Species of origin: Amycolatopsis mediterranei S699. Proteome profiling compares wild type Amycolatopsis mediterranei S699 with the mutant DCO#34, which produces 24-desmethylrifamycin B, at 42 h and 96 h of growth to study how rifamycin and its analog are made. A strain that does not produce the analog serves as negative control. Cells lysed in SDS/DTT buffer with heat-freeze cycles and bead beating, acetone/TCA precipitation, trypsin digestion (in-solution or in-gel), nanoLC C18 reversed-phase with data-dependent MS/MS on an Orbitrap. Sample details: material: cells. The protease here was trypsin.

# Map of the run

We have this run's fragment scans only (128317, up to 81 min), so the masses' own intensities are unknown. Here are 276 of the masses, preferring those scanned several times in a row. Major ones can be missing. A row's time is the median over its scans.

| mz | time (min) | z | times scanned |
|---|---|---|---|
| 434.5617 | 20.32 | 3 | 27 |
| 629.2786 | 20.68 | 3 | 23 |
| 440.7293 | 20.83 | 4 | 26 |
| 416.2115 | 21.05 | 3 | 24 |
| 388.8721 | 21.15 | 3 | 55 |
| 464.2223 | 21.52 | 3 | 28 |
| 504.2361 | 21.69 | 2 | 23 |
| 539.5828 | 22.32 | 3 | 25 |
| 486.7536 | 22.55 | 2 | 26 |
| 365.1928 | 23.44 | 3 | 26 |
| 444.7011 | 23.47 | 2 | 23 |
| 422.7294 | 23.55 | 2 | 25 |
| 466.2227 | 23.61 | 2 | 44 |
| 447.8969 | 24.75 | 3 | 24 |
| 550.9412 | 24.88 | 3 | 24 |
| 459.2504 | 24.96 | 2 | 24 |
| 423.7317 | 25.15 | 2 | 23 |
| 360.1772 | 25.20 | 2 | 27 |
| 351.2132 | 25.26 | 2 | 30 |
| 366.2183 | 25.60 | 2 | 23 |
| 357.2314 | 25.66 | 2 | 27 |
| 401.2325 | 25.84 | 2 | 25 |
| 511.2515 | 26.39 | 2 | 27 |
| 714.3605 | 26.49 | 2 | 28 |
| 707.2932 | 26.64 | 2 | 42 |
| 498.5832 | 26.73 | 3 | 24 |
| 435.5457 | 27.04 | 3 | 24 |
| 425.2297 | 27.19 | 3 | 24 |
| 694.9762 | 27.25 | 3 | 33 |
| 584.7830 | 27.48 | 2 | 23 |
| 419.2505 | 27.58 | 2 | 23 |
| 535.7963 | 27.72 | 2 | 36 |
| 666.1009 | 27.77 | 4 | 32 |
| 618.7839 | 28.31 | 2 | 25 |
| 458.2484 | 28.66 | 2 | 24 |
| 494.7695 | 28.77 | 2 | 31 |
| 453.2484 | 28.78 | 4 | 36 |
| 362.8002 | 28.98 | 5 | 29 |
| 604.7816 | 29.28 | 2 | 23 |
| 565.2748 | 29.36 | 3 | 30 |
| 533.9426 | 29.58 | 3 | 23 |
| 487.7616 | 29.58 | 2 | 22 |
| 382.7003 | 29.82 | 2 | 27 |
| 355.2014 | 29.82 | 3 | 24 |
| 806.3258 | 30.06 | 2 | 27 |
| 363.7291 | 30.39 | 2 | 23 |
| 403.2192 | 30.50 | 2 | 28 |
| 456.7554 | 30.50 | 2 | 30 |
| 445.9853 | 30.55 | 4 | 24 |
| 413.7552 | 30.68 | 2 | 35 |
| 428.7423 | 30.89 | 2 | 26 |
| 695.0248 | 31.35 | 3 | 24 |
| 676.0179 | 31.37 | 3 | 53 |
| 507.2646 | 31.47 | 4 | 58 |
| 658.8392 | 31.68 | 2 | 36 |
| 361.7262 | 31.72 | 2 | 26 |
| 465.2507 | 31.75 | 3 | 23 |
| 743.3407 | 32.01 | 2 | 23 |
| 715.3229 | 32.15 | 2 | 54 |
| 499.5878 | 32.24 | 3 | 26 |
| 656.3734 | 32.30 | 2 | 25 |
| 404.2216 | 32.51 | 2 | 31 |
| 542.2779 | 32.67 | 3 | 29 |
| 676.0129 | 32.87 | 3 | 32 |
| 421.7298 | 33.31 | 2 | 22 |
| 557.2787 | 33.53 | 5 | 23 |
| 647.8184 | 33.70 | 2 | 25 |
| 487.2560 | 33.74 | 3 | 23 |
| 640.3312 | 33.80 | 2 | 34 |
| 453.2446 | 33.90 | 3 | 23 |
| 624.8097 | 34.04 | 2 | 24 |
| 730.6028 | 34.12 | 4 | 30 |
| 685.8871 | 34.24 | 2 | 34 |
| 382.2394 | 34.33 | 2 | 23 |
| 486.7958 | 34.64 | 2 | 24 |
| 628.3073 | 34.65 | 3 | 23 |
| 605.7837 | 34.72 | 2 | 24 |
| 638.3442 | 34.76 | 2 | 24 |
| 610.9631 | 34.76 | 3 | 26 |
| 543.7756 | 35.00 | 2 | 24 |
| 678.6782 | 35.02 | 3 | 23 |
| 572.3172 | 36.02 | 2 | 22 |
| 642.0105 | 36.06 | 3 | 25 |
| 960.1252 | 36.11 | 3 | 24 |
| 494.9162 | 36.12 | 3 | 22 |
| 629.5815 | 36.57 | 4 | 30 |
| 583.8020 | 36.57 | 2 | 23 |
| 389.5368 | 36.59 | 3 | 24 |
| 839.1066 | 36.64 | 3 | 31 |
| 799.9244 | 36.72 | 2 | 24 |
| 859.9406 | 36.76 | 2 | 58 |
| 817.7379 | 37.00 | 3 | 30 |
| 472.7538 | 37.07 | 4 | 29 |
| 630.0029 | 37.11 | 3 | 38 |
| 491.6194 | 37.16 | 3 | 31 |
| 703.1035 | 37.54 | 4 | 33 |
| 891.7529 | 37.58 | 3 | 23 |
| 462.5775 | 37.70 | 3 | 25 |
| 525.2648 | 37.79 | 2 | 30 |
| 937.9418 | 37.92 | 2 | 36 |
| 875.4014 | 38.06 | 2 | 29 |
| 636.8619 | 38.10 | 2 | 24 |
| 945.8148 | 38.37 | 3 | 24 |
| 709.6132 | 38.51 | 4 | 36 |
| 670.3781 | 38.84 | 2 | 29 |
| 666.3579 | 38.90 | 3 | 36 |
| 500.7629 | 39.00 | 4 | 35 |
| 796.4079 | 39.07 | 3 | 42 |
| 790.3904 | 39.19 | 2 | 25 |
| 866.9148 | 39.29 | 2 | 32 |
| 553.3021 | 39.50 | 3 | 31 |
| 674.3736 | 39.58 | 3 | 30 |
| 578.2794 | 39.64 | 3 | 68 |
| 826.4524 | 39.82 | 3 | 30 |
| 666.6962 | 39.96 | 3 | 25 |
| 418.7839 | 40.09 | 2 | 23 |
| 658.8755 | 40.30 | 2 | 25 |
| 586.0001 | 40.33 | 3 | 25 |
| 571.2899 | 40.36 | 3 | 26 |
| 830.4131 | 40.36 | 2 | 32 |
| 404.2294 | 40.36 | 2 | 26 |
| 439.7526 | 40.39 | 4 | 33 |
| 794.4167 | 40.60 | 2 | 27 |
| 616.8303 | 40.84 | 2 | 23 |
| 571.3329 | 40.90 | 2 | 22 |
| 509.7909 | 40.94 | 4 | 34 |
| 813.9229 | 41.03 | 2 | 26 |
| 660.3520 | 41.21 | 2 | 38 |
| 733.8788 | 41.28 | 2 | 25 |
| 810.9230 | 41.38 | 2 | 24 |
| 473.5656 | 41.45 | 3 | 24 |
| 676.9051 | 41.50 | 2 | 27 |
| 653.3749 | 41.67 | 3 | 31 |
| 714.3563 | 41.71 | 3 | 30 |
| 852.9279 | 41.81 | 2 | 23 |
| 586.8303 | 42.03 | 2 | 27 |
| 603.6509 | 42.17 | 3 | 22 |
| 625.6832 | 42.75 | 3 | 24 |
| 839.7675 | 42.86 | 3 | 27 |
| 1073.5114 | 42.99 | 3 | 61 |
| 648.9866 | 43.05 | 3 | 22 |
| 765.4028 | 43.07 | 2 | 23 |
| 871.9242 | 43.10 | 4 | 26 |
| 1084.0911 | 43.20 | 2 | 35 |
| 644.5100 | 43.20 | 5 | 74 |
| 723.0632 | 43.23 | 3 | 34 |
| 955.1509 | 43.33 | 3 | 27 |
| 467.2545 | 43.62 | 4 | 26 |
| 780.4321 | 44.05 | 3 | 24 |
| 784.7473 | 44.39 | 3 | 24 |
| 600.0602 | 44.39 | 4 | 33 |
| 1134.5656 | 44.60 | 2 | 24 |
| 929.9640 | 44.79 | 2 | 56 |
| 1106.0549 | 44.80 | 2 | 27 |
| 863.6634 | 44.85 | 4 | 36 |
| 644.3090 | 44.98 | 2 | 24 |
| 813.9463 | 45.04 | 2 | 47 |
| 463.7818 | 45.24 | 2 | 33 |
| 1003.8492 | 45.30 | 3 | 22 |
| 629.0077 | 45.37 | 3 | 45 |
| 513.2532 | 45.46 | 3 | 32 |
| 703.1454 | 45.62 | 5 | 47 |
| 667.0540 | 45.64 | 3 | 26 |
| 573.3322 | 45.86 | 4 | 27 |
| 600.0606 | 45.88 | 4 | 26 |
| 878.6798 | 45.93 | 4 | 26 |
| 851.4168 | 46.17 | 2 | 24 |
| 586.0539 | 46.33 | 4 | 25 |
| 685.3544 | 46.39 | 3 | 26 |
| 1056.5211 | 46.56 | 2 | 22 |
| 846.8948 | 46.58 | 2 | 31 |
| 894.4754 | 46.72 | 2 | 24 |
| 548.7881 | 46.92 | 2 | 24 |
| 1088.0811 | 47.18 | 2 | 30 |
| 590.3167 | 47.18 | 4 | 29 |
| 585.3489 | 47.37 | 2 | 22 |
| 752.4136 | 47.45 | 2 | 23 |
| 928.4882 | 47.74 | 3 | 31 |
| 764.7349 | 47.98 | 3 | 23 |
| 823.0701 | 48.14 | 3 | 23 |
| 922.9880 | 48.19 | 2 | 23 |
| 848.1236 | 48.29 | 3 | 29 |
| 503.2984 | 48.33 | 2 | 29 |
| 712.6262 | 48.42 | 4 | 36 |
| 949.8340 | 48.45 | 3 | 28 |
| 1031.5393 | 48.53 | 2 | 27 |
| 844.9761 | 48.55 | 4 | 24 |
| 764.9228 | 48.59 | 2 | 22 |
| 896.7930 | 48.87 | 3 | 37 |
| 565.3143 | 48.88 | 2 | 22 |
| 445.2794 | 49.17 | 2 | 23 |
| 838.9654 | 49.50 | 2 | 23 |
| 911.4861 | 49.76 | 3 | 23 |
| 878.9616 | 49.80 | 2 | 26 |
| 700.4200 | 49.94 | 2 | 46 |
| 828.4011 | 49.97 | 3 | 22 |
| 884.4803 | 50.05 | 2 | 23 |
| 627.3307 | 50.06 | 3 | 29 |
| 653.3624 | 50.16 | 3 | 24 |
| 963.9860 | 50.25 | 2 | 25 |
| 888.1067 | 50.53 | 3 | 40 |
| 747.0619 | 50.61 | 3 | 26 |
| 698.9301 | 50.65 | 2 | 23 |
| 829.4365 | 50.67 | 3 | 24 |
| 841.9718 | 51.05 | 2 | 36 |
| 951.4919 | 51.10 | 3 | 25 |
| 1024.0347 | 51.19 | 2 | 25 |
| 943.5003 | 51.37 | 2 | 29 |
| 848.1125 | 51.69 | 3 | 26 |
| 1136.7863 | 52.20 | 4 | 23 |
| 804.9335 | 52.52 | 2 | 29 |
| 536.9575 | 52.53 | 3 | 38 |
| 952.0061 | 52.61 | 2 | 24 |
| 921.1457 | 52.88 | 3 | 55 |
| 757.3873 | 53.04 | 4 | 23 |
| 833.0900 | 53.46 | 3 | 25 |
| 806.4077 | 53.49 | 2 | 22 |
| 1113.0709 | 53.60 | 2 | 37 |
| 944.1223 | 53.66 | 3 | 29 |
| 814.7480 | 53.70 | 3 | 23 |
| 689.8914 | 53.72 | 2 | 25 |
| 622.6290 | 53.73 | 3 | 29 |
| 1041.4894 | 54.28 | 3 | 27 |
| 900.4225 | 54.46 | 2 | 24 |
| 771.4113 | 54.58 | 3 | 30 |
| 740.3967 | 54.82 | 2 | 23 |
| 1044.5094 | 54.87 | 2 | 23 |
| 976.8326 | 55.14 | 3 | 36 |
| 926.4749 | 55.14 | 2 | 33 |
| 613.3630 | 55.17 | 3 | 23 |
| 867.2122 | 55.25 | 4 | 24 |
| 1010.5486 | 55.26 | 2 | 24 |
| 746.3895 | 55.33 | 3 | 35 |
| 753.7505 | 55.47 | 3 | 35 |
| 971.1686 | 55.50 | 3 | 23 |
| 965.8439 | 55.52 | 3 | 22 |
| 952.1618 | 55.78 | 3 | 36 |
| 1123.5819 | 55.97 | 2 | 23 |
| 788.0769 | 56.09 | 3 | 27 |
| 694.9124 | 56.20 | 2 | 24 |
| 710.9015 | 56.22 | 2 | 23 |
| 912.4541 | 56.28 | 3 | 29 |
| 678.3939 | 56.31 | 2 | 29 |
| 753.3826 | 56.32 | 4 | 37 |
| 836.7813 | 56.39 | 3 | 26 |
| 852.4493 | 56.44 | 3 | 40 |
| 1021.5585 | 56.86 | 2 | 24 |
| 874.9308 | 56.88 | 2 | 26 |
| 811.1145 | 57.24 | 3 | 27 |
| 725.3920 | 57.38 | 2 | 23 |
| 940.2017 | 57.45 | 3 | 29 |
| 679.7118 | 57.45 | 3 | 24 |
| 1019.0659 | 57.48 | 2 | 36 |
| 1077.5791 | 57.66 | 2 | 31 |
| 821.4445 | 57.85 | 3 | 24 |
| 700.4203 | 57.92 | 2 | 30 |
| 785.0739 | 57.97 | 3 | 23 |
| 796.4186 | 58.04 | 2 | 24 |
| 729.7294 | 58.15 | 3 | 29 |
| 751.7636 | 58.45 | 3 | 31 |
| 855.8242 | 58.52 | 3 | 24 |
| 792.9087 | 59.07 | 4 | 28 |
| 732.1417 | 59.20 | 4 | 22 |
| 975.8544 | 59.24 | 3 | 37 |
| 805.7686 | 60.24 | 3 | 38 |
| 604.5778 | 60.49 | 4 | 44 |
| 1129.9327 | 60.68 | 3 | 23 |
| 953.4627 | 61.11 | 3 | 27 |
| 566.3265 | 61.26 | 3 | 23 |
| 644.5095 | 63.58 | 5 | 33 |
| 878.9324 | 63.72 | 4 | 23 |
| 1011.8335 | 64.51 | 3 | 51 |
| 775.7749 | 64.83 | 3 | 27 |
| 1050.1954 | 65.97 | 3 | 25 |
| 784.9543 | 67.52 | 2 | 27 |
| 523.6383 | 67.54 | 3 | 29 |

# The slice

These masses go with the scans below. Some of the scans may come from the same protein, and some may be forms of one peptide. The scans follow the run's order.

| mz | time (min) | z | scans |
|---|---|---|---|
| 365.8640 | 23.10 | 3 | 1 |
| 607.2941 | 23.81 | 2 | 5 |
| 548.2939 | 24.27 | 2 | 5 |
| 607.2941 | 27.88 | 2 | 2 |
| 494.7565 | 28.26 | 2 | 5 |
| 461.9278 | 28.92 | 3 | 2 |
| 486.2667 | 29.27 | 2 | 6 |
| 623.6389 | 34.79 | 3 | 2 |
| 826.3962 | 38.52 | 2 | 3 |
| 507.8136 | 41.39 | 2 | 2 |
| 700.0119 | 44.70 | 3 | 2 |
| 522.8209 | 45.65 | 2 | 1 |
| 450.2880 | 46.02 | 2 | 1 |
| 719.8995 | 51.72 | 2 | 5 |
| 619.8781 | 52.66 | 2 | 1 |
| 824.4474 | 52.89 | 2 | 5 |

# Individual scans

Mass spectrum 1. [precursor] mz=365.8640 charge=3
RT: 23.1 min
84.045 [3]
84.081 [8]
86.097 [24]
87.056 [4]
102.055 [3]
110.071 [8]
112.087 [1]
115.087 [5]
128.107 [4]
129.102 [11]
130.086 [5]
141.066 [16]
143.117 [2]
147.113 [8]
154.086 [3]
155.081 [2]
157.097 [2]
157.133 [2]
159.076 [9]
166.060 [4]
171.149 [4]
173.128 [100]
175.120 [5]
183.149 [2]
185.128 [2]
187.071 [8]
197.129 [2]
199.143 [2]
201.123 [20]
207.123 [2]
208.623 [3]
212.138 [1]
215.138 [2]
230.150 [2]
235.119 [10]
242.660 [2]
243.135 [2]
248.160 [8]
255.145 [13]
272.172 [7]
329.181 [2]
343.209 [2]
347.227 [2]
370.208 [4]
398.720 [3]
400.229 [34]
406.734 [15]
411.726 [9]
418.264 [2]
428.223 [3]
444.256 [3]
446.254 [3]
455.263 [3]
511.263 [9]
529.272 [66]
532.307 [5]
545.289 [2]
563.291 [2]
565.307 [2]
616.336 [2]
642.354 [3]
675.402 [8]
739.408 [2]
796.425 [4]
Fragment assignments: 84.081 -> immonium K-NH3, 110.071 -> immonium H, 129.102 -> y1-H2O, 130.086 -> y1-NH3, 147.113 -> y1, 159.076 -> a2, 187.071 -> b2, 201.123 -> y4-NH3++, 230.150 -> y2-H2O, 248.160 -> y2, 347.227 -> y3, 406.734 -> y8++, 418.264 -> y4, 446.254 -> y9-H2O++, 455.263 -> y9++, 675.402 -> y7
Best hit: ADPHGVTAVTK, secure, 99%
Apparently also in the isolation window: VTTGPITGSHK/3 at m/z 366.54, with 428.223 -> y4, 529.272 -> y5, 642.354 -> y6, 739.408 -> y7, 796.425 -> y8

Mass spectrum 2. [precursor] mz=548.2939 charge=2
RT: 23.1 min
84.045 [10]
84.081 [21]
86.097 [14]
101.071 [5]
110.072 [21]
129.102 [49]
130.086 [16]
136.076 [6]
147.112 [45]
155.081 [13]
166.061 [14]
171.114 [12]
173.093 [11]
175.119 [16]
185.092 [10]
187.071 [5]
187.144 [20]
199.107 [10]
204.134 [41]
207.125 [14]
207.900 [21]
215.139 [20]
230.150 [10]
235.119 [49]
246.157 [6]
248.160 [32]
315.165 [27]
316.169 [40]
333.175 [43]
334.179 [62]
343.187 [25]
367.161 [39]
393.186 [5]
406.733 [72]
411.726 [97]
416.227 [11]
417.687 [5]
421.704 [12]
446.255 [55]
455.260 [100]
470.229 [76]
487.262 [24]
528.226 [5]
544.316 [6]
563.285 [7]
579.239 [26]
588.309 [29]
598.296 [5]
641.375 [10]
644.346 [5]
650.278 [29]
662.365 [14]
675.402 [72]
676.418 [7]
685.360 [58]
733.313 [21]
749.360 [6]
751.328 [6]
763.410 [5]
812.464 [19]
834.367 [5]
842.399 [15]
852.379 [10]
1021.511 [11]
The same neutral mass as scan 1, in a different charge state and at about the same time. Shared peaks include that scan's b2, y1, y2, y7, y8++ and y9++.
Fragment assignments: 84.081 -> immonium K-NH3, 110.072 -> immonium H, 129.102 -> y1-H2O, 130.086 -> y1-NH3, 147.112 -> y1, 187.071 -> b2, 230.150 -> y2-H2O, 248.160 -> y2, 406.733 -> y8++, 446.255 -> y9-H2O++, 455.260 -> y9++, 675.402 -> y7, 749.360 -> b8, 812.464 -> y8
Best hit: ADPHGVTAVTK, secure, 99%

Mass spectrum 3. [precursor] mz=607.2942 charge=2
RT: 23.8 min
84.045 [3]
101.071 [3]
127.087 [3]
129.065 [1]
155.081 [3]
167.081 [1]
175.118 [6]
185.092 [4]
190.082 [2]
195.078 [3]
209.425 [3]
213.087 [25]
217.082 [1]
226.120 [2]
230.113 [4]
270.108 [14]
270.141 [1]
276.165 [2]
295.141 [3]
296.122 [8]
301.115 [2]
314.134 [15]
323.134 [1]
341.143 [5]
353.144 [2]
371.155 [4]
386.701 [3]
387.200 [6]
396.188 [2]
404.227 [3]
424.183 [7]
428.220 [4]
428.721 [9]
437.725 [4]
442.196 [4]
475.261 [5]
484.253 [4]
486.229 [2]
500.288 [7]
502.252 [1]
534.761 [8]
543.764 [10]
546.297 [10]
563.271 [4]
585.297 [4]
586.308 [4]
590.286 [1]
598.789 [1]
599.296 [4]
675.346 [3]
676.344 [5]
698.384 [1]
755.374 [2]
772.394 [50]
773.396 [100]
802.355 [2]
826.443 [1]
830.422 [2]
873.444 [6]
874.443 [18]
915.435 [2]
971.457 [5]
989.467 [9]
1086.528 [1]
Fragment assignments: 84.045 -> immonium E-H2O, 101.071 -> a2, 129.065 -> b2, 175.118 -> y1, 226.120 -> b3, 270.108 -> internal GPD, 276.165 -> y2, 296.122 -> internal PDT-H2O, 314.134 -> internal PDT, 323.134 -> b4-H2O, 341.143 -> b4, 371.155 -> internal GPDT, 386.701 -> y7++, 387.200 -> y3-NH3, 404.227 -> y3, 424.183 -> b5-H2O, 428.220 -> y8-H2O++, 442.196 -> b5, 475.261 -> y4, 486.229 -> y9-NH3++, 534.761 -> y10-NH3++, 546.297 -> y5, 563.271 -> y11-NH3++, 598.789 -> parent-NH3++, 675.346 -> y6, 755.374 -> y7-NH3, 772.394 -> y7, 873.444 -> y8, 971.457 -> y9-NH3
Best hit: AGPDTPEAAQTR, secure, 99%

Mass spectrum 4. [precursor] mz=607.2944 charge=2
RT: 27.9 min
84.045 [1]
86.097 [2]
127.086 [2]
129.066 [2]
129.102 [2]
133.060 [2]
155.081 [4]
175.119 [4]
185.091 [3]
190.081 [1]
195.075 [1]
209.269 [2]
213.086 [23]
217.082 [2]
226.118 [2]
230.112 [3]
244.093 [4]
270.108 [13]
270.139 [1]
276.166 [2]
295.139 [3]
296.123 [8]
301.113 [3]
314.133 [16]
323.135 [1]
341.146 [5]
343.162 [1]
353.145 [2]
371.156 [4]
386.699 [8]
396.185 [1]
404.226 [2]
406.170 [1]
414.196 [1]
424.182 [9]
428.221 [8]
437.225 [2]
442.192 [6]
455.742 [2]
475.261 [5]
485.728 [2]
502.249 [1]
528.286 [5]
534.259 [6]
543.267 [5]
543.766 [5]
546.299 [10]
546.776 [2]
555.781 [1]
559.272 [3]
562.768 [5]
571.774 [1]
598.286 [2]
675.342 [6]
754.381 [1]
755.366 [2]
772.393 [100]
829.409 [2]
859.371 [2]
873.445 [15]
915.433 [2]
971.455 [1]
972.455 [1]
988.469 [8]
Same precursor as scan 3, but 4 min later. The peaks in common include that scan's y2, y3, y4, y5, y6, y7, y7++ and y8.
Fragment assignments: 84.045 -> immonium E-H2O, 127.086 -> internal GP-CO, 129.066 -> b2, 155.081 -> internal GP, 175.119 -> y1, 185.091 -> internal PD-CO, 213.086 -> internal PD, 217.082 -> internal DT, 226.118 -> b3, 230.112 -> internal QT, 270.108 -> internal GPD, 276.166 -> y2, 296.123 -> internal PDT-H2O, 314.133 -> internal PDT, 323.135 -> b4-H2O, 341.146 -> b4, 371.156 -> internal GPDT, 386.699 -> y7++, 404.226 -> y3, 414.196 -> a5, 424.182 -> b5-H2O, 428.221 -> y8-H2O++, 437.225 -> y8++, 442.192 -> b5, 475.261 -> y4, 485.728 -> y9-H2O++, 528.286 -> y5-H2O, 534.259 -> y10-H2O++, 543.267 -> y10++, 543.766 -> y10++ M+1, 546.299 -> y5, 562.768 -> y11-H2O++, 571.774 -> y11++, 598.286 -> parent-H2O++, 675.342 -> y6, 754.381 -> y7-H2O, 755.366 -> y7-NH3, 772.393 -> y7, 873.445 -> y8, 988.469 -> y9
Best hit: AGPDTPEAAQTR, secure, 99%

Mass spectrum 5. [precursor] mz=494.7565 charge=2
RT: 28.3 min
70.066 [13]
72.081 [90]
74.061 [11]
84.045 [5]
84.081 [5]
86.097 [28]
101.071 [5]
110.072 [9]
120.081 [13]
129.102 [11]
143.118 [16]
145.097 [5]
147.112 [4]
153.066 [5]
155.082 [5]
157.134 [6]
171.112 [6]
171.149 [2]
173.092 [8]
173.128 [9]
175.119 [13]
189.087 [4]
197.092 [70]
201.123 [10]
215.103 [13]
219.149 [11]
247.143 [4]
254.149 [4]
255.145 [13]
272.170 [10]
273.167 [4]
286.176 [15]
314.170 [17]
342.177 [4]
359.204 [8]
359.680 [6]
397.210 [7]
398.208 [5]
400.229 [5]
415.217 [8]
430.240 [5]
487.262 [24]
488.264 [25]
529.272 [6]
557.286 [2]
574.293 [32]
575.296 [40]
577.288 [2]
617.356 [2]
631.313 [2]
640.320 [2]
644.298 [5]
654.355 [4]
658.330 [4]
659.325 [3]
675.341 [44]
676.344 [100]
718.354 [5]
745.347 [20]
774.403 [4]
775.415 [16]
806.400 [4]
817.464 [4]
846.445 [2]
Fragment assignments: -
Best hit: no peptide assigned

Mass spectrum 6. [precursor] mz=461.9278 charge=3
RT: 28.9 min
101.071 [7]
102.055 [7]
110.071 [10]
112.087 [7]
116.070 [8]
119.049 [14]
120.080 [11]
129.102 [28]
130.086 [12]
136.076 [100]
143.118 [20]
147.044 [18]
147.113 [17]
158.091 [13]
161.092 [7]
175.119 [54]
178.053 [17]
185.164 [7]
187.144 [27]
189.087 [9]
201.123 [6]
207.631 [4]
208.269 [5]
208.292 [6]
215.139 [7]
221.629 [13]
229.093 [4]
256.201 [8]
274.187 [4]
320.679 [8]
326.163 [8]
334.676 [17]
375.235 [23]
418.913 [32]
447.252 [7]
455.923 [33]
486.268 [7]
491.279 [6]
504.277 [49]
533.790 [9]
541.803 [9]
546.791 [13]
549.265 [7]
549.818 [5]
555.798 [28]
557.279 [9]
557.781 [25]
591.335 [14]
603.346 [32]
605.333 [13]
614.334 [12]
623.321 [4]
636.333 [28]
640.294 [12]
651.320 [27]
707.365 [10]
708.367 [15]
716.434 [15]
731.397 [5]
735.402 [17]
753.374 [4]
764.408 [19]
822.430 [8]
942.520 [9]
Fragment assignments: 102.055 -> a1, 112.087 -> immonium R-NH3, 158.091 -> y1-NH3, 175.119 -> y1, 221.629 -> b3++, 274.187 -> y2, 326.163 -> b5-NH3++, 334.676 -> b5++, 375.235 -> y3, 418.913 -> y10+++, 455.923 -> parent-H2O+++, 486.268 -> y4-H2O, 504.277 -> y4, 546.791 -> b9-H2O++, 549.818 -> y9++, 555.798 -> b9++, 603.346 -> y5, 605.333 -> b10++, 651.320 -> b5-NH3, 716.434 -> y6, 764.408 -> b6-NH3, 942.520 -> y8
Best hit: ERRPELVETVR, secure, 99%

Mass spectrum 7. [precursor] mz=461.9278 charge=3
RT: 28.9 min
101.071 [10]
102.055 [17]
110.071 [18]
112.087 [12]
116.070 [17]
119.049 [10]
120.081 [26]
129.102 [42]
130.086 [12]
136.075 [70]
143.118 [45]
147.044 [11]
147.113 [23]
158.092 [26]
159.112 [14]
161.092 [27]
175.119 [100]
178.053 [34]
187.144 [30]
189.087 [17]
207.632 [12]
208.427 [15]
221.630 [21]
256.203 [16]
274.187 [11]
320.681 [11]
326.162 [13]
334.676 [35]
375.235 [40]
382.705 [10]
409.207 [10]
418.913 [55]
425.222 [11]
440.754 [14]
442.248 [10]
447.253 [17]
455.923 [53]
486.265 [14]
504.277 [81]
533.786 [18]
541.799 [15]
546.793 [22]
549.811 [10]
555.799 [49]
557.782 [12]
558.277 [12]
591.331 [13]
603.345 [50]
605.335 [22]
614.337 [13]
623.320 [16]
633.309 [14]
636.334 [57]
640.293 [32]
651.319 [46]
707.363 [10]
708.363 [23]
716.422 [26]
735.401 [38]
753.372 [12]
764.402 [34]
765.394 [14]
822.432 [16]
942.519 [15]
Same precursor as scan 6 and at about the same time. The peaks in common include scan 6's y2, y3, y4, y5, y6, y8, y9++ and y10+++.
Fragment assignments: 102.055 -> a1, 112.087 -> immonium R-NH3, 158.092 -> y1-NH3, 175.119 -> y1, 221.630 -> b3++, 274.187 -> y2, 326.162 -> b5-NH3++, 334.676 -> b5++, 375.235 -> y3, 382.705 -> b6-NH3++, 418.913 -> y10+++, 425.222 -> b3-NH3, 440.754 -> b7++, 442.248 -> b3, 455.923 -> parent-H2O+++, 486.265 -> y4-H2O, 504.277 -> y4, 546.793 -> b9-H2O++, 549.811 -> y9++, 555.799 -> b9++, 603.345 -> y5, 605.335 -> b10++, 651.319 -> b5-NH3, 716.422 -> y6, 764.402 -> b6-NH3, 942.519 -> y8
Best hit: ERRPELVETVR, secure, 99%

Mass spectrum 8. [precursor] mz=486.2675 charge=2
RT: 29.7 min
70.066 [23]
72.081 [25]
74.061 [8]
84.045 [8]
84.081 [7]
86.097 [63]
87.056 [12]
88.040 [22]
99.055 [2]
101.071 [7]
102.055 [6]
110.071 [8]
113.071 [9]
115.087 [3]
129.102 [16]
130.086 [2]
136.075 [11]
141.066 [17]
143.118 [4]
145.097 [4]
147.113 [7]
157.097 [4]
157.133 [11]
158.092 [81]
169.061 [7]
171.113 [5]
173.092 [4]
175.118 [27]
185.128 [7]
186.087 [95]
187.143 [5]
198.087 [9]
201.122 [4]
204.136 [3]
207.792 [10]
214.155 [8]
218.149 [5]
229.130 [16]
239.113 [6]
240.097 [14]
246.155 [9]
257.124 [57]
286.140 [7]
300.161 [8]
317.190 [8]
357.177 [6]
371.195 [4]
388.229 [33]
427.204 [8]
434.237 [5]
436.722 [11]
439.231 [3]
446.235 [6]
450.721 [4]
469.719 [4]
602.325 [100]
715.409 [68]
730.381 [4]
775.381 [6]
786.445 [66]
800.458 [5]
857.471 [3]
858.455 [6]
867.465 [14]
Fragment assignments: 72.081 -> immonium V, 86.097 -> immonium L/I, 87.056 -> a1, 88.040 -> immonium D, 143.118 -> internal VA-CO, 157.133 -> internal AI-CO, 158.092 -> a2, 169.061 -> b2-NH3, 171.113 -> internal VA, 175.118 -> y1, 185.128 -> internal AI, 186.087 -> b2, 229.130 -> a3, 239.113 -> b3-H2O, 240.097 -> b3-NH3, 246.155 -> y2, 257.124 -> b3, 286.140 -> internal DVA, 317.190 -> y3, 357.177 -> internal DVAA, 371.195 -> internal AAID, 388.229 -> y4, 602.325 -> y6, 715.409 -> y7, 786.445 -> y8
Best hit: NAAIDVAAAR, secure, 99%

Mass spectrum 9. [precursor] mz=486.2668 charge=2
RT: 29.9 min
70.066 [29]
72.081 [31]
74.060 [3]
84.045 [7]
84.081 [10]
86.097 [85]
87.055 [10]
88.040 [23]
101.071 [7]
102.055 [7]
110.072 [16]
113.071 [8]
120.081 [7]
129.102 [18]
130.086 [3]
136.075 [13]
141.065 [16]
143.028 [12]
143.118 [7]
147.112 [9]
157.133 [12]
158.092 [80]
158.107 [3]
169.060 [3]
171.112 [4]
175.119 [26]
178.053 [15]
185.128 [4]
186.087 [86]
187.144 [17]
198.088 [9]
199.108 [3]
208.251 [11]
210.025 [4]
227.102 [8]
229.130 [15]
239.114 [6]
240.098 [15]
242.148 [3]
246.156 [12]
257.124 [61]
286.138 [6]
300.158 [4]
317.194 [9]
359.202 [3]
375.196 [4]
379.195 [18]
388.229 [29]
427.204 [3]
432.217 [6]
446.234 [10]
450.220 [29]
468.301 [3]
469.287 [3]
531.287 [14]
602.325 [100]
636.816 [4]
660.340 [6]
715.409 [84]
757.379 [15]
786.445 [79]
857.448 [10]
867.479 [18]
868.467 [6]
The same precursor as scan 8 and at about the same time. Shared peaks include scan 8's b3, y1, y2, y3, y4, y6, y7 and y8.
Fragment assignments: 72.081 -> immonium V, 86.097 -> immonium L/I, 87.055 -> a1, 88.040 -> immonium D, 143.118 -> internal VA-CO, 157.133 -> internal AI-CO, 158.092 -> a2, 169.060 -> b2-NH3, 171.112 -> internal VA, 175.119 -> y1, 185.128 -> internal AI, 186.087 -> b2, 229.130 -> a3, 239.114 -> b3-H2O, 240.098 -> b3-NH3, 242.148 -> internal VAA, 246.156 -> y2, 257.124 -> b3, 286.138 -> internal DVA, 300.158 -> internal AID, 317.194 -> y3, 388.229 -> y4, 602.325 -> y6, 715.409 -> y7, 786.445 -> y8
Best hit: NAAIDVAAAR, secure, 99%

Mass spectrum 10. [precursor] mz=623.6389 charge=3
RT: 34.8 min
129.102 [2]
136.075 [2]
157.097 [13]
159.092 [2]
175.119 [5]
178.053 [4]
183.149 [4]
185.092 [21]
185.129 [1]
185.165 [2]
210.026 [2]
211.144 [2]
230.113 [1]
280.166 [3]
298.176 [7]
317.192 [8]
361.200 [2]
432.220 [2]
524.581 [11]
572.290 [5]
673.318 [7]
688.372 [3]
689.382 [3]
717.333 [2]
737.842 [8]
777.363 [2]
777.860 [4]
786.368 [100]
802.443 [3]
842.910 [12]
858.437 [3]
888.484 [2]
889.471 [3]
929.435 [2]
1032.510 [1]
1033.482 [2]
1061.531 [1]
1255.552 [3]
Fragment assignments: 157.097 -> a2, 175.119 -> y1, 183.149 -> internal PL-CO, 185.092 -> b2, 211.144 -> internal PL, 280.166 -> b3-H2O, 298.176 -> b3, 317.192 -> y3, 432.220 -> y4, 524.581 -> y14+++, 572.290 -> y10++, 673.318 -> y12++, 737.842 -> y13++, 777.363 -> y14-H2O++, 777.860 -> y14-NH3++, 786.368 -> y14++, 842.910 -> y15++, 858.437 -> y8
Best hit: SPLPESDREPSLEDAAR, secure, 99%

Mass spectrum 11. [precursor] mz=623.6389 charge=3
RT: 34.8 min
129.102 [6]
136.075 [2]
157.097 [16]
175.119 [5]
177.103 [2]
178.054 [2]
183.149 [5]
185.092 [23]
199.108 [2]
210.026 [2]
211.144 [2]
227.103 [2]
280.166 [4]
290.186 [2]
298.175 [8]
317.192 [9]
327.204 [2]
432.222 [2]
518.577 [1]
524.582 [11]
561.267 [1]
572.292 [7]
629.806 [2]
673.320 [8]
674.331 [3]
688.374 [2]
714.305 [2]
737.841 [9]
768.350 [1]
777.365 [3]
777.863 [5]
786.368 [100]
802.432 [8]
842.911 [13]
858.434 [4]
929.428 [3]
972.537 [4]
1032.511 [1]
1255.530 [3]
Same precursor as scan 10 and at about the same time. Recurring here: scan 10's y4, y8, y10++, y12++, y13++, y14++, y14+++ and y15++.
Fragment assignments: 157.097 -> a2, 175.119 -> y1, 183.149 -> internal PL-CO, 185.092 -> b2, 199.108 -> internal PE-CO, 211.144 -> internal PL, 227.103 -> internal PE, 280.166 -> b3-H2O, 298.175 -> b3, 317.192 -> y3, 432.222 -> y4, 524.582 -> y14+++, 561.267 -> y5, 572.292 -> y10++, 629.806 -> y11++, 673.320 -> y12++, 714.305 -> internal PESDRE, 737.841 -> y13++, 768.350 -> b14-NH3++, 777.365 -> y14-H2O++, 777.863 -> y14-H2O++ M+1, 786.368 -> y14++, 842.911 -> y15++, 858.434 -> y8
Best hit: SPLPESDREPSLEDAAR, secure, 99%

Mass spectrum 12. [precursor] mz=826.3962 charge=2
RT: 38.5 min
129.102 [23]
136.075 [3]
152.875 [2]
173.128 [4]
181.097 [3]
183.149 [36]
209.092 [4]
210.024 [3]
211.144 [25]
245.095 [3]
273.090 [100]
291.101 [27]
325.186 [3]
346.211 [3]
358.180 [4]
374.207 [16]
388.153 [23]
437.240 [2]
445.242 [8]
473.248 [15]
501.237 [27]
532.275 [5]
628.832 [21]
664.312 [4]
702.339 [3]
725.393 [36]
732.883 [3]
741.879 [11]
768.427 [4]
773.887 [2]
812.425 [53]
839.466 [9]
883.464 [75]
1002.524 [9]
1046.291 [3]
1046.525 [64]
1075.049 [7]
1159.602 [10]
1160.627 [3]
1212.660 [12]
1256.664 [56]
Fragment assignments: -
Best hit: no confident match

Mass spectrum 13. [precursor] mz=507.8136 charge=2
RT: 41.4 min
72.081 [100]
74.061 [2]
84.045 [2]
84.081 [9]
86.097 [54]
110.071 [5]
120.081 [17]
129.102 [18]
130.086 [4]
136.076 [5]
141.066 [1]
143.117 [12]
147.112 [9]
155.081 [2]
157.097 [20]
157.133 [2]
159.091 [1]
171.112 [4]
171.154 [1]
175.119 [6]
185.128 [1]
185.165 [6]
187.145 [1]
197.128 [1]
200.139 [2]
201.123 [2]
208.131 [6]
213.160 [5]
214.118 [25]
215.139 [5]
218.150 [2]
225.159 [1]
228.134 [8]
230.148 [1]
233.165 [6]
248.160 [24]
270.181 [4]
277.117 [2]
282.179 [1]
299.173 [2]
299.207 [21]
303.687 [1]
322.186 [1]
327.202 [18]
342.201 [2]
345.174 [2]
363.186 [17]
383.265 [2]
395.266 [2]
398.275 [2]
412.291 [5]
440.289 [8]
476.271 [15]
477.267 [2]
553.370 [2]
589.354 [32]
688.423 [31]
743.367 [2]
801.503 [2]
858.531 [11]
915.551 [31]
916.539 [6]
Fragment assignments: 72.081 -> immonium V, 74.061 -> immonium T, 84.081 -> immonium K-NH3, 86.097 -> immonium L/I, 129.102 -> a2, 130.086 -> y1-NH3, 143.117 -> internal GL-CO, 147.112 -> y1, 157.097 -> b2, 171.112 -> internal GL, 185.165 -> internal LV-CO, 213.160 -> internal LV, 214.118 -> b3, 228.134 -> internal GGL, 230.148 -> y2-H2O, 248.160 -> y2, 270.181 -> internal GLV, 299.207 -> a4, 327.202 -> b4, 342.201 -> internal LID, 345.174 -> y3-H2O, 363.186 -> y3, 383.265 -> internal GLVL, 476.271 -> y4, 589.354 -> y5, 688.423 -> y6, 801.503 -> y7, 858.531 -> y8, 915.551 -> y9
Best hit: VGGLVLIDTK, secure, 99%

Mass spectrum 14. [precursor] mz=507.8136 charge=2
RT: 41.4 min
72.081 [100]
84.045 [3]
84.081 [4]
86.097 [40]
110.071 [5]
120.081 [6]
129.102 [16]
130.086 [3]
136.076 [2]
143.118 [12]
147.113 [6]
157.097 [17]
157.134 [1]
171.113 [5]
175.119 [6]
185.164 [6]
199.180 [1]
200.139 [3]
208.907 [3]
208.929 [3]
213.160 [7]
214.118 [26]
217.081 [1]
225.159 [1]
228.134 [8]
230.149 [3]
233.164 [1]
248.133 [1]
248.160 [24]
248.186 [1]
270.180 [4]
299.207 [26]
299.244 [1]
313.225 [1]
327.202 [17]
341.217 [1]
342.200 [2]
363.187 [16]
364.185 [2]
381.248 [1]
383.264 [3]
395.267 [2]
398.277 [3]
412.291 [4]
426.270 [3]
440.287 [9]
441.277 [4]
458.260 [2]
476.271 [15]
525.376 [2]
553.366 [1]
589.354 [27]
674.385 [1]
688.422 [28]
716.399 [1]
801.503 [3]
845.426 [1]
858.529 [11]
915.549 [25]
Same precursor as scan 13 and at about the same time. Shared peaks include that scan's y2, y3, y4, y5, y6, y7, y8 and y9.
Fragment assignments: 72.081 -> immonium V, 84.081 -> immonium K-NH3, 86.097 -> immonium L/I, 129.102 -> a2, 130.086 -> y1-NH3, 143.118 -> internal GL-CO, 147.113 -> y1, 157.097 -> b2, 171.113 -> internal GL, 185.164 -> internal LV-CO, 213.160 -> internal LV, 214.118 -> b3, 217.081 -> internal DT, 228.134 -> internal GGL, 230.149 -> y2-H2O, 248.160 -> y2, 270.180 -> internal GLV, 299.207 -> a4, 327.202 -> b4, 342.200 -> internal LID, 363.187 -> y3, 383.264 -> internal GLVL, 398.277 -> a5, 426.270 -> b5, 458.260 -> y4-H2O, 476.271 -> y4, 589.354 -> y5, 688.422 -> y6, 801.503 -> y7, 858.529 -> y8, 915.549 -> y9
Best hit: VGGLVLIDTK, secure, 99%

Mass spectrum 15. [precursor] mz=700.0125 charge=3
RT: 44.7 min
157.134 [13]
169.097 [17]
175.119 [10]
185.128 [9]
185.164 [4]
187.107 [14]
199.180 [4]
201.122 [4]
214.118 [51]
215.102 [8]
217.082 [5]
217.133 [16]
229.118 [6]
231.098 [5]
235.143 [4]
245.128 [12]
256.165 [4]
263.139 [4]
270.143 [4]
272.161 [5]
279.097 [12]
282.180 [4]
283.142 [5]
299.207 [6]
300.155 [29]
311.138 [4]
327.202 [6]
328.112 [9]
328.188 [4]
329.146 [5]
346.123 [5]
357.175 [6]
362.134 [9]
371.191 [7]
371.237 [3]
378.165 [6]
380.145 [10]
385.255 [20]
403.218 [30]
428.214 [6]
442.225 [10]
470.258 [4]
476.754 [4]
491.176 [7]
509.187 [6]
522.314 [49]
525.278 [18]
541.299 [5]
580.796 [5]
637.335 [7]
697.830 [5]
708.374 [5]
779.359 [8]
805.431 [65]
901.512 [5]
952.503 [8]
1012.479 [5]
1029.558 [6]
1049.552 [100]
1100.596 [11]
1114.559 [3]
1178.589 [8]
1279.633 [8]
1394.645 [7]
Fragment assignments: 157.134 -> internal AL-CO, 169.097 -> internal PA, 175.119 -> y1, 185.128 -> internal AL, 187.107 -> internal DV-CO, 201.122 -> internal LD-CO, 214.118 -> b3, 215.102 -> internal DV, 217.082 -> internal DT, 217.133 -> internal PF-CO, 229.118 -> internal LD, 231.098 -> internal TE, 235.143 -> internal VY-CO, 245.128 -> internal PF, 256.165 -> internal AAL, 263.139 -> internal VY, 279.097 -> internal YD, 299.207 -> a4, 300.155 -> internal ALD, 327.202 -> b4, 328.112 -> internal DTE-H2O, 328.188 -> internal LDV, 346.123 -> internal DTE, 362.134 -> internal YDT-H2O, 371.191 -> internal AALD, 378.165 -> internal DVY, 380.145 -> internal YDT, 385.255 -> y3, 403.218 -> y7++, 442.225 -> b5, 476.754 -> y8++, 509.187 -> internal YDTE, 522.314 -> y4, 525.278 -> y9++, 541.299 -> b6, 580.796 -> y10-H2O++, 637.335 -> y5, 697.830 -> y12++, 708.374 -> y6, 779.359 -> y13++, 805.431 -> y7, 952.503 -> y8, 1049.552 -> y9, 1178.589 -> y10, 1279.633 -> y11, 1394.645 -> y12
Best hit: AAALDVYDTEPFPADHPLR, secure, 99%

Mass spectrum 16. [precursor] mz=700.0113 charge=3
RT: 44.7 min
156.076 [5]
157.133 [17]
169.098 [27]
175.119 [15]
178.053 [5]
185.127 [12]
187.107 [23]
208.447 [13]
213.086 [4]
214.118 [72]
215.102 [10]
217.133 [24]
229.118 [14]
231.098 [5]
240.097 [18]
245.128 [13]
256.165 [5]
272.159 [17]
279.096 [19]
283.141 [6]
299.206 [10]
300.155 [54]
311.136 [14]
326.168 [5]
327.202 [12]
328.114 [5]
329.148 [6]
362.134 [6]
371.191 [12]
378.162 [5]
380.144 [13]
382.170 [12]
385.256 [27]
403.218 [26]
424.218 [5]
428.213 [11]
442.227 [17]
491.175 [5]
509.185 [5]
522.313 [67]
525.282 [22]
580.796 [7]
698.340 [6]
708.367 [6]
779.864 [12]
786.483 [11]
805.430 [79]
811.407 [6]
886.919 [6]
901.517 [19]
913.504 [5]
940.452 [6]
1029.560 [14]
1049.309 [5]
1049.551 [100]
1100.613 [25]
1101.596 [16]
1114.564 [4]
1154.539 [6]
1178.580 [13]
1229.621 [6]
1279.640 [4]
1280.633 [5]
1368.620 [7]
The same precursor as scan 15 and at about the same time. The peaks in common include scan 15's y1, y3, y4, y7, y7++, y9, y9++ and y11.
Fragment assignments: 157.133 -> internal AL-CO, 169.098 -> internal PA, 175.119 -> y1, 185.127 -> internal AL, 187.107 -> internal DV-CO, 213.086 -> internal TE-H2O, 214.118 -> b3, 215.102 -> internal DV, 217.133 -> internal PF-CO, 229.118 -> internal LD, 231.098 -> internal TE, 245.128 -> internal PF, 256.165 -> internal AAL, 279.096 -> internal YD, 299.206 -> a4, 300.155 -> internal ALD, 327.202 -> b4, 362.134 -> internal YDT-H2O, 371.191 -> internal AALD, 380.144 -> internal YDT, 385.256 -> y3, 403.218 -> y7++, 424.218 -> b5-H2O, 442.227 -> b5, 509.185 -> internal YDTE, 522.313 -> y4, 525.282 -> y9++, 580.796 -> y10-H2O++, 805.430 -> y7, 1049.551 -> y9, 1279.640 -> y11, 1280.633 -> y11 M+1
Best hit: AAALDVYDTEPFPADHPLR, secure, 99%

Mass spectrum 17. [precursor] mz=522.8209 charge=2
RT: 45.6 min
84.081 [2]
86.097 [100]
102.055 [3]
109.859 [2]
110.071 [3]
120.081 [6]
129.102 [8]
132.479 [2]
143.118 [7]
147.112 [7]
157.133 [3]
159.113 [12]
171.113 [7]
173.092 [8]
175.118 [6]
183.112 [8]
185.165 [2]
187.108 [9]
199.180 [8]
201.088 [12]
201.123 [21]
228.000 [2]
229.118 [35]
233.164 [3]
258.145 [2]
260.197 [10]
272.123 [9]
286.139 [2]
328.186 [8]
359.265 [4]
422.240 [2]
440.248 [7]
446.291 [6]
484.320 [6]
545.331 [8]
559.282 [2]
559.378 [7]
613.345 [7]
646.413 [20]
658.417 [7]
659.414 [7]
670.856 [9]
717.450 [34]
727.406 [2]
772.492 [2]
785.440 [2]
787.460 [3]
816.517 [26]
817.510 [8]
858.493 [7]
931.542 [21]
Fragment assignments: 84.081 -> immonium K-NH3, 86.097 -> immonium L/I, 129.102 -> y1-H2O, 143.118 -> internal VA-CO, 147.112 -> y1, 159.113 -> internal SV-CO, 171.113 -> internal VA, 187.108 -> internal SV, 201.123 -> a2, 229.118 -> b2, 258.145 -> internal VAS, 260.197 -> y2, 286.139 -> internal DVA, 328.186 -> b3, 359.265 -> y3, 446.291 -> y4, 559.378 -> y5, 646.413 -> y6, 717.450 -> y7, 785.440 -> b8, 816.517 -> y8, 931.542 -> y9
Best hit: IDVASLSVLK, secure, 99%

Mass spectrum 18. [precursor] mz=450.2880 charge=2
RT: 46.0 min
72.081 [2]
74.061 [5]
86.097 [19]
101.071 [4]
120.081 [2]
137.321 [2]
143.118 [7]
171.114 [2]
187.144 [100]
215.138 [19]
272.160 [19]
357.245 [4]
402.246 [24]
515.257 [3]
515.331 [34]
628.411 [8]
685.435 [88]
Fragment assignments: 74.061 -> a1, 86.097 -> immonium L/I, 143.118 -> internal LG-CO, 171.114 -> internal LG, 187.144 -> a2, 215.138 -> b2, 272.160 -> b3, 402.246 -> y4, 515.331 -> y5, 628.411 -> y6, 685.435 -> y7
Best hit: TLGLLGLGR, secure, 99%

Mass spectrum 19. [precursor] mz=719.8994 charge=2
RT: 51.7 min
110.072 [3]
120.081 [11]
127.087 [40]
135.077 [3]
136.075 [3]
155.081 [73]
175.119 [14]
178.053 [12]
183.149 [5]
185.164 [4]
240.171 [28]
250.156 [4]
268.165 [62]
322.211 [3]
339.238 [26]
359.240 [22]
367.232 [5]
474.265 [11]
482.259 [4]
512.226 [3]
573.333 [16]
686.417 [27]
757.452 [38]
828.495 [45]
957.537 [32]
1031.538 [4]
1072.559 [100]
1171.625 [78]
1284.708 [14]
Fragment assignments: 127.087 -> a2, 155.081 -> b2, 175.119 -> y1, 240.171 -> a3, 250.156 -> b3-H2O, 268.165 -> b3, 339.238 -> a4, 359.240 -> y3, 367.232 -> b4, 474.265 -> y4, 482.259 -> b5, 573.333 -> y5, 686.417 -> y6, 757.452 -> y7, 828.495 -> y8, 957.537 -> y9, 1072.559 -> y10, 1171.625 -> y11, 1284.708 -> y12
Best hit: GPIVDEAALVDALR, secure, 99%

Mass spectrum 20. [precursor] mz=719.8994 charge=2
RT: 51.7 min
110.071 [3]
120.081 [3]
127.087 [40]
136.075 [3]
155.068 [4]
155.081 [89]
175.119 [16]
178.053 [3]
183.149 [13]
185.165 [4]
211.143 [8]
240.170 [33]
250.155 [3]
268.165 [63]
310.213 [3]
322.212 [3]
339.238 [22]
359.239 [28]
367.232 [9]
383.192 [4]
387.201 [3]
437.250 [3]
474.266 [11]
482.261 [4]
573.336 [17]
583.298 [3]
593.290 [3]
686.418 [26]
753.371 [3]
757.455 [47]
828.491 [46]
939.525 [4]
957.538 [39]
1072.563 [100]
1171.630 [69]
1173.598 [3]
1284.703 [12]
The same precursor as scan 19 and at about the same time. The peaks in common include that scan's y5, y6, y7, y8, y9, y10, y11 and y12.
Fragment assignments: 127.087 -> a2, 155.081 -> b2, 175.119 -> y1, 183.149 -> internal PI-CO, 211.143 -> internal PI, 240.170 -> a3, 250.155 -> b3-H2O, 268.165 -> b3, 310.213 -> internal PIV, 339.238 -> a4, 359.239 -> y3, 367.232 -> b4, 474.266 -> y4, 482.261 -> b5, 573.336 -> y5, 593.290 -> b6-H2O, 686.418 -> y6, 753.371 -> b8, 757.455 -> y7, 828.491 -> y8, 939.525 -> y9-H2O, 957.538 -> y9, 1072.563 -> y10, 1171.630 -> y11, 1284.703 -> y12
Best hit: GPIVDEAALVDALR, secure, 99%

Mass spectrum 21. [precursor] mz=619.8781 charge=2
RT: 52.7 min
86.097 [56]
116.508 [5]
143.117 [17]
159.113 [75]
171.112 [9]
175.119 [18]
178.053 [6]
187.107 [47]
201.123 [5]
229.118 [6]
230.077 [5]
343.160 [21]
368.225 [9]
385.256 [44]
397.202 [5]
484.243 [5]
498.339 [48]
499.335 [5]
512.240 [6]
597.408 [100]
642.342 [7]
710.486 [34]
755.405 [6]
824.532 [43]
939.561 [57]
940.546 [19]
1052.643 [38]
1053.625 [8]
Fragment assignments: 86.097 -> immonium L/I, 159.113 -> a2, 175.119 -> y1, 187.107 -> b2, 201.123 -> internal LD-CO, 229.118 -> internal LD, 230.077 -> internal DN, 343.160 -> internal LDN, 368.225 -> y3-NH3, 385.256 -> y3, 397.202 -> b4-H2O, 498.339 -> y4, 512.240 -> b5-NH3, 597.408 -> y5, 642.342 -> b6, 710.486 -> y6, 824.532 -> y7, 939.561 -> y8, 1052.643 -> y9
Best hit: SVLDNIVLPLR, secure, 99%

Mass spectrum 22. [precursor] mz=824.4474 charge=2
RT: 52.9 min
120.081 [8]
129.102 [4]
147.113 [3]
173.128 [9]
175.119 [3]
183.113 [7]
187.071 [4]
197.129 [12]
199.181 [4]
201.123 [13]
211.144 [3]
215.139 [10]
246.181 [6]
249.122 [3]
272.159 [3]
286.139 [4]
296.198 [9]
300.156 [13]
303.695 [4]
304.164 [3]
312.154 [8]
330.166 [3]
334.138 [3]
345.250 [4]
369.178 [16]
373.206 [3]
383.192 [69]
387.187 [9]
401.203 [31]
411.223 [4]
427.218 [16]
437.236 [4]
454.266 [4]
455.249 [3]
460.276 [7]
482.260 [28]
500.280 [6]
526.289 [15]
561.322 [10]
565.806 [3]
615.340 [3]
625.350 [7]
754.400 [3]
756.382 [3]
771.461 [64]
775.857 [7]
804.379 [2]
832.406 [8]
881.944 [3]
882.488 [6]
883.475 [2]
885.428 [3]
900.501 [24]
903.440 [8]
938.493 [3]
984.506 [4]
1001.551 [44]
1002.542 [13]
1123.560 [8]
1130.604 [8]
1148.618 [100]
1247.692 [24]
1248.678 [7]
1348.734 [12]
Fragment assignments: 120.081 -> immonium F, 129.102 -> y1-H2O, 147.113 -> y1, 173.128 -> internal TV-CO, 183.113 -> internal TV-H2O, 187.071 -> b2, 197.129 -> internal IT-H2O, 201.123 -> internal TV, 211.144 -> internal PL, 215.139 -> internal IT, 246.181 -> y2, 249.122 -> internal FT, 272.159 -> a3, 300.156 -> b3, 312.154 -> internal DIT-H2O, 330.166 -> internal DIT, 345.250 -> y3, 373.206 -> a4, 383.192 -> b4-H2O, 401.203 -> b4, 427.218 -> internal PLTD, 460.276 -> y4, 482.260 -> b5-H2O, 526.289 -> internal PLTDV, 561.322 -> y5, 565.806 -> y10-H2O++, 615.340 -> y11-H2O++, 771.461 -> y7, 882.488 -> y8-H2O, 883.475 -> y8-NH3, 900.501 -> y8, 1001.551 -> y9, 1130.604 -> y10-H2O, 1148.618 -> y10, 1247.692 -> y11, 1348.734 -> y12
Best hit: ADITVFTEPLTDVVK, secure, 99%

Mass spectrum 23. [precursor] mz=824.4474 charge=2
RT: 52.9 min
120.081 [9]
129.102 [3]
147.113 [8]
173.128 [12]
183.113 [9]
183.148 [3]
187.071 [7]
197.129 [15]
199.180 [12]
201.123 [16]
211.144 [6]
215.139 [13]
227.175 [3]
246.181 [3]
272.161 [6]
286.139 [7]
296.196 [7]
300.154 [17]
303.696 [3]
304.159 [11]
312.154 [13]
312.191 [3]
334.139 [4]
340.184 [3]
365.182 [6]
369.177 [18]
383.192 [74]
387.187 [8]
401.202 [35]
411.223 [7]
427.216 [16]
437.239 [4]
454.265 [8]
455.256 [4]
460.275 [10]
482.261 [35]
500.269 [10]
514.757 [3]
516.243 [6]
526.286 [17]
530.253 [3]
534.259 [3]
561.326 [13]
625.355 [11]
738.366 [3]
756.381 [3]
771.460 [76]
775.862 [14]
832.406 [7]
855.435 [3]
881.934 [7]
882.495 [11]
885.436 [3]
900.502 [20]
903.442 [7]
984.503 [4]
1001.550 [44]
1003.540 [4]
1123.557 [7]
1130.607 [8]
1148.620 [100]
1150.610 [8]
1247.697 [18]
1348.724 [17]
The same precursor as scan 22 and at about the same time. Recurring here: that scan's y4, y5, y7, y8, y9, y10, y11 and y12.
Fragment assignments: 120.081 -> immonium F, 129.102 -> y1-H2O, 147.113 -> y1, 173.128 -> internal TV-CO, 183.113 -> internal TV-H2O, 183.148 -> internal PL-CO, 187.071 -> b2, 197.129 -> internal IT-H2O, 201.123 -> internal TV, 211.144 -> internal PL, 215.139 -> internal IT, 246.181 -> y2, 272.161 -> a3, 300.154 -> b3, 312.191 -> internal PLT, 340.184 -> internal EPL, 383.192 -> b4-H2O, 401.202 -> b4, 427.216 -> internal PLTD, 460.275 -> y4, 482.261 -> b5-H2O, 500.269 -> b5, 526.286 -> internal PLTDV, 561.326 -> y5, 625.355 -> internal PLTDVV, 771.460 -> y7, 882.495 -> y8-H2O, 900.502 -> y8, 1001.550 -> y9, 1130.607 -> y10-H2O, 1148.620 -> y10, 1247.697 -> y11, 1348.724 -> y12
Best hit: ADITVFTEPLTDVVK, secure, 99%

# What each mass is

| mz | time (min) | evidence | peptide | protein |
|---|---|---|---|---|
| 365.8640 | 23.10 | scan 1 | ADPHGVTAVTK | Phosphoglycerate dehydrogenase (A0A9R0NV95) |
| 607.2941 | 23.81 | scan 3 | AGPDTPEAAQTR | Alpha/beta hydrolase (A0A9R0P4X9) |
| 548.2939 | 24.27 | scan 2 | ADPHGVTAVTK | Phosphoglycerate dehydrogenase (A0A9R0NV95) |
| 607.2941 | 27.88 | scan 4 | AGPDTPEAAQTR | Alpha/beta hydrolase (A0A9R0P4X9) |
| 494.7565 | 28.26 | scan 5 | unassigned | - |
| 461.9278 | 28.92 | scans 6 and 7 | ERRPELVETVR | Alpha/beta hydrolase (A0A9R0P4X9) |
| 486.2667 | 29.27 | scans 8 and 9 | NAAIDVAAAR | Phosphoglycerate dehydrogenase (A0A9R0NV95) |
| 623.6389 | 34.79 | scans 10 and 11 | SPLPESDREPSLEDAAR | Alpha/beta hydrolase (A0A9R0P4X9) |
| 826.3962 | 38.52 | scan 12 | unassigned | - |
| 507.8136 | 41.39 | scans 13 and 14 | VGGLVLIDTK | Alpha/beta hydrolase (A0A9R0P4X9) |
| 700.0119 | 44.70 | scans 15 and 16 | AAALDVYDTEPFPADHPLR | Phosphoglycerate dehydrogenase (A0A9R0NV95) |
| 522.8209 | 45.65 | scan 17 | IDVASLSVLK | DNA-formamidopyrimidine glycosylase (A0A9R0NQ84) |
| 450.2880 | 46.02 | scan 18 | TLGLLGLGR | Phosphoglycerate dehydrogenase (A0A9R0NV95) |
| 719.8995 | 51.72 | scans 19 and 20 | GPIVDEAALVDALR | Phosphoglycerate dehydrogenase (A0A9R0NV95) |
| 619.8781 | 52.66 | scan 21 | SVLDNIVLPLR | Polar amino acid ABC transporter ATPase (A0A9R0P7I0) |
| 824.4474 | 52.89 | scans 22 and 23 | ADITVFTEPLTDVVK | Phosphoglycerate dehydrogenase (A0A9R0NV95) |

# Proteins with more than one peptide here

- Scans 1, 2, 8, 9, 15, 16, 18, 19, 20, 22 and 23: 6 peptides of Phosphoglycerate dehydrogenase (RAM_13840, A0A9R0NV95). These scans cover residues 24-38, 76-85, 140-148, 176-186, 230-243 and 249-267 of its 311 residues.
- Scans 3, 4, 6, 7, 10, 11, 13 and 14: 4 peptides of Alpha/beta hydrolase (RAM_39720, A0A9R0P4X9). These scans cover residues 43-59, 96-117 and 148-158 of its 255 residues.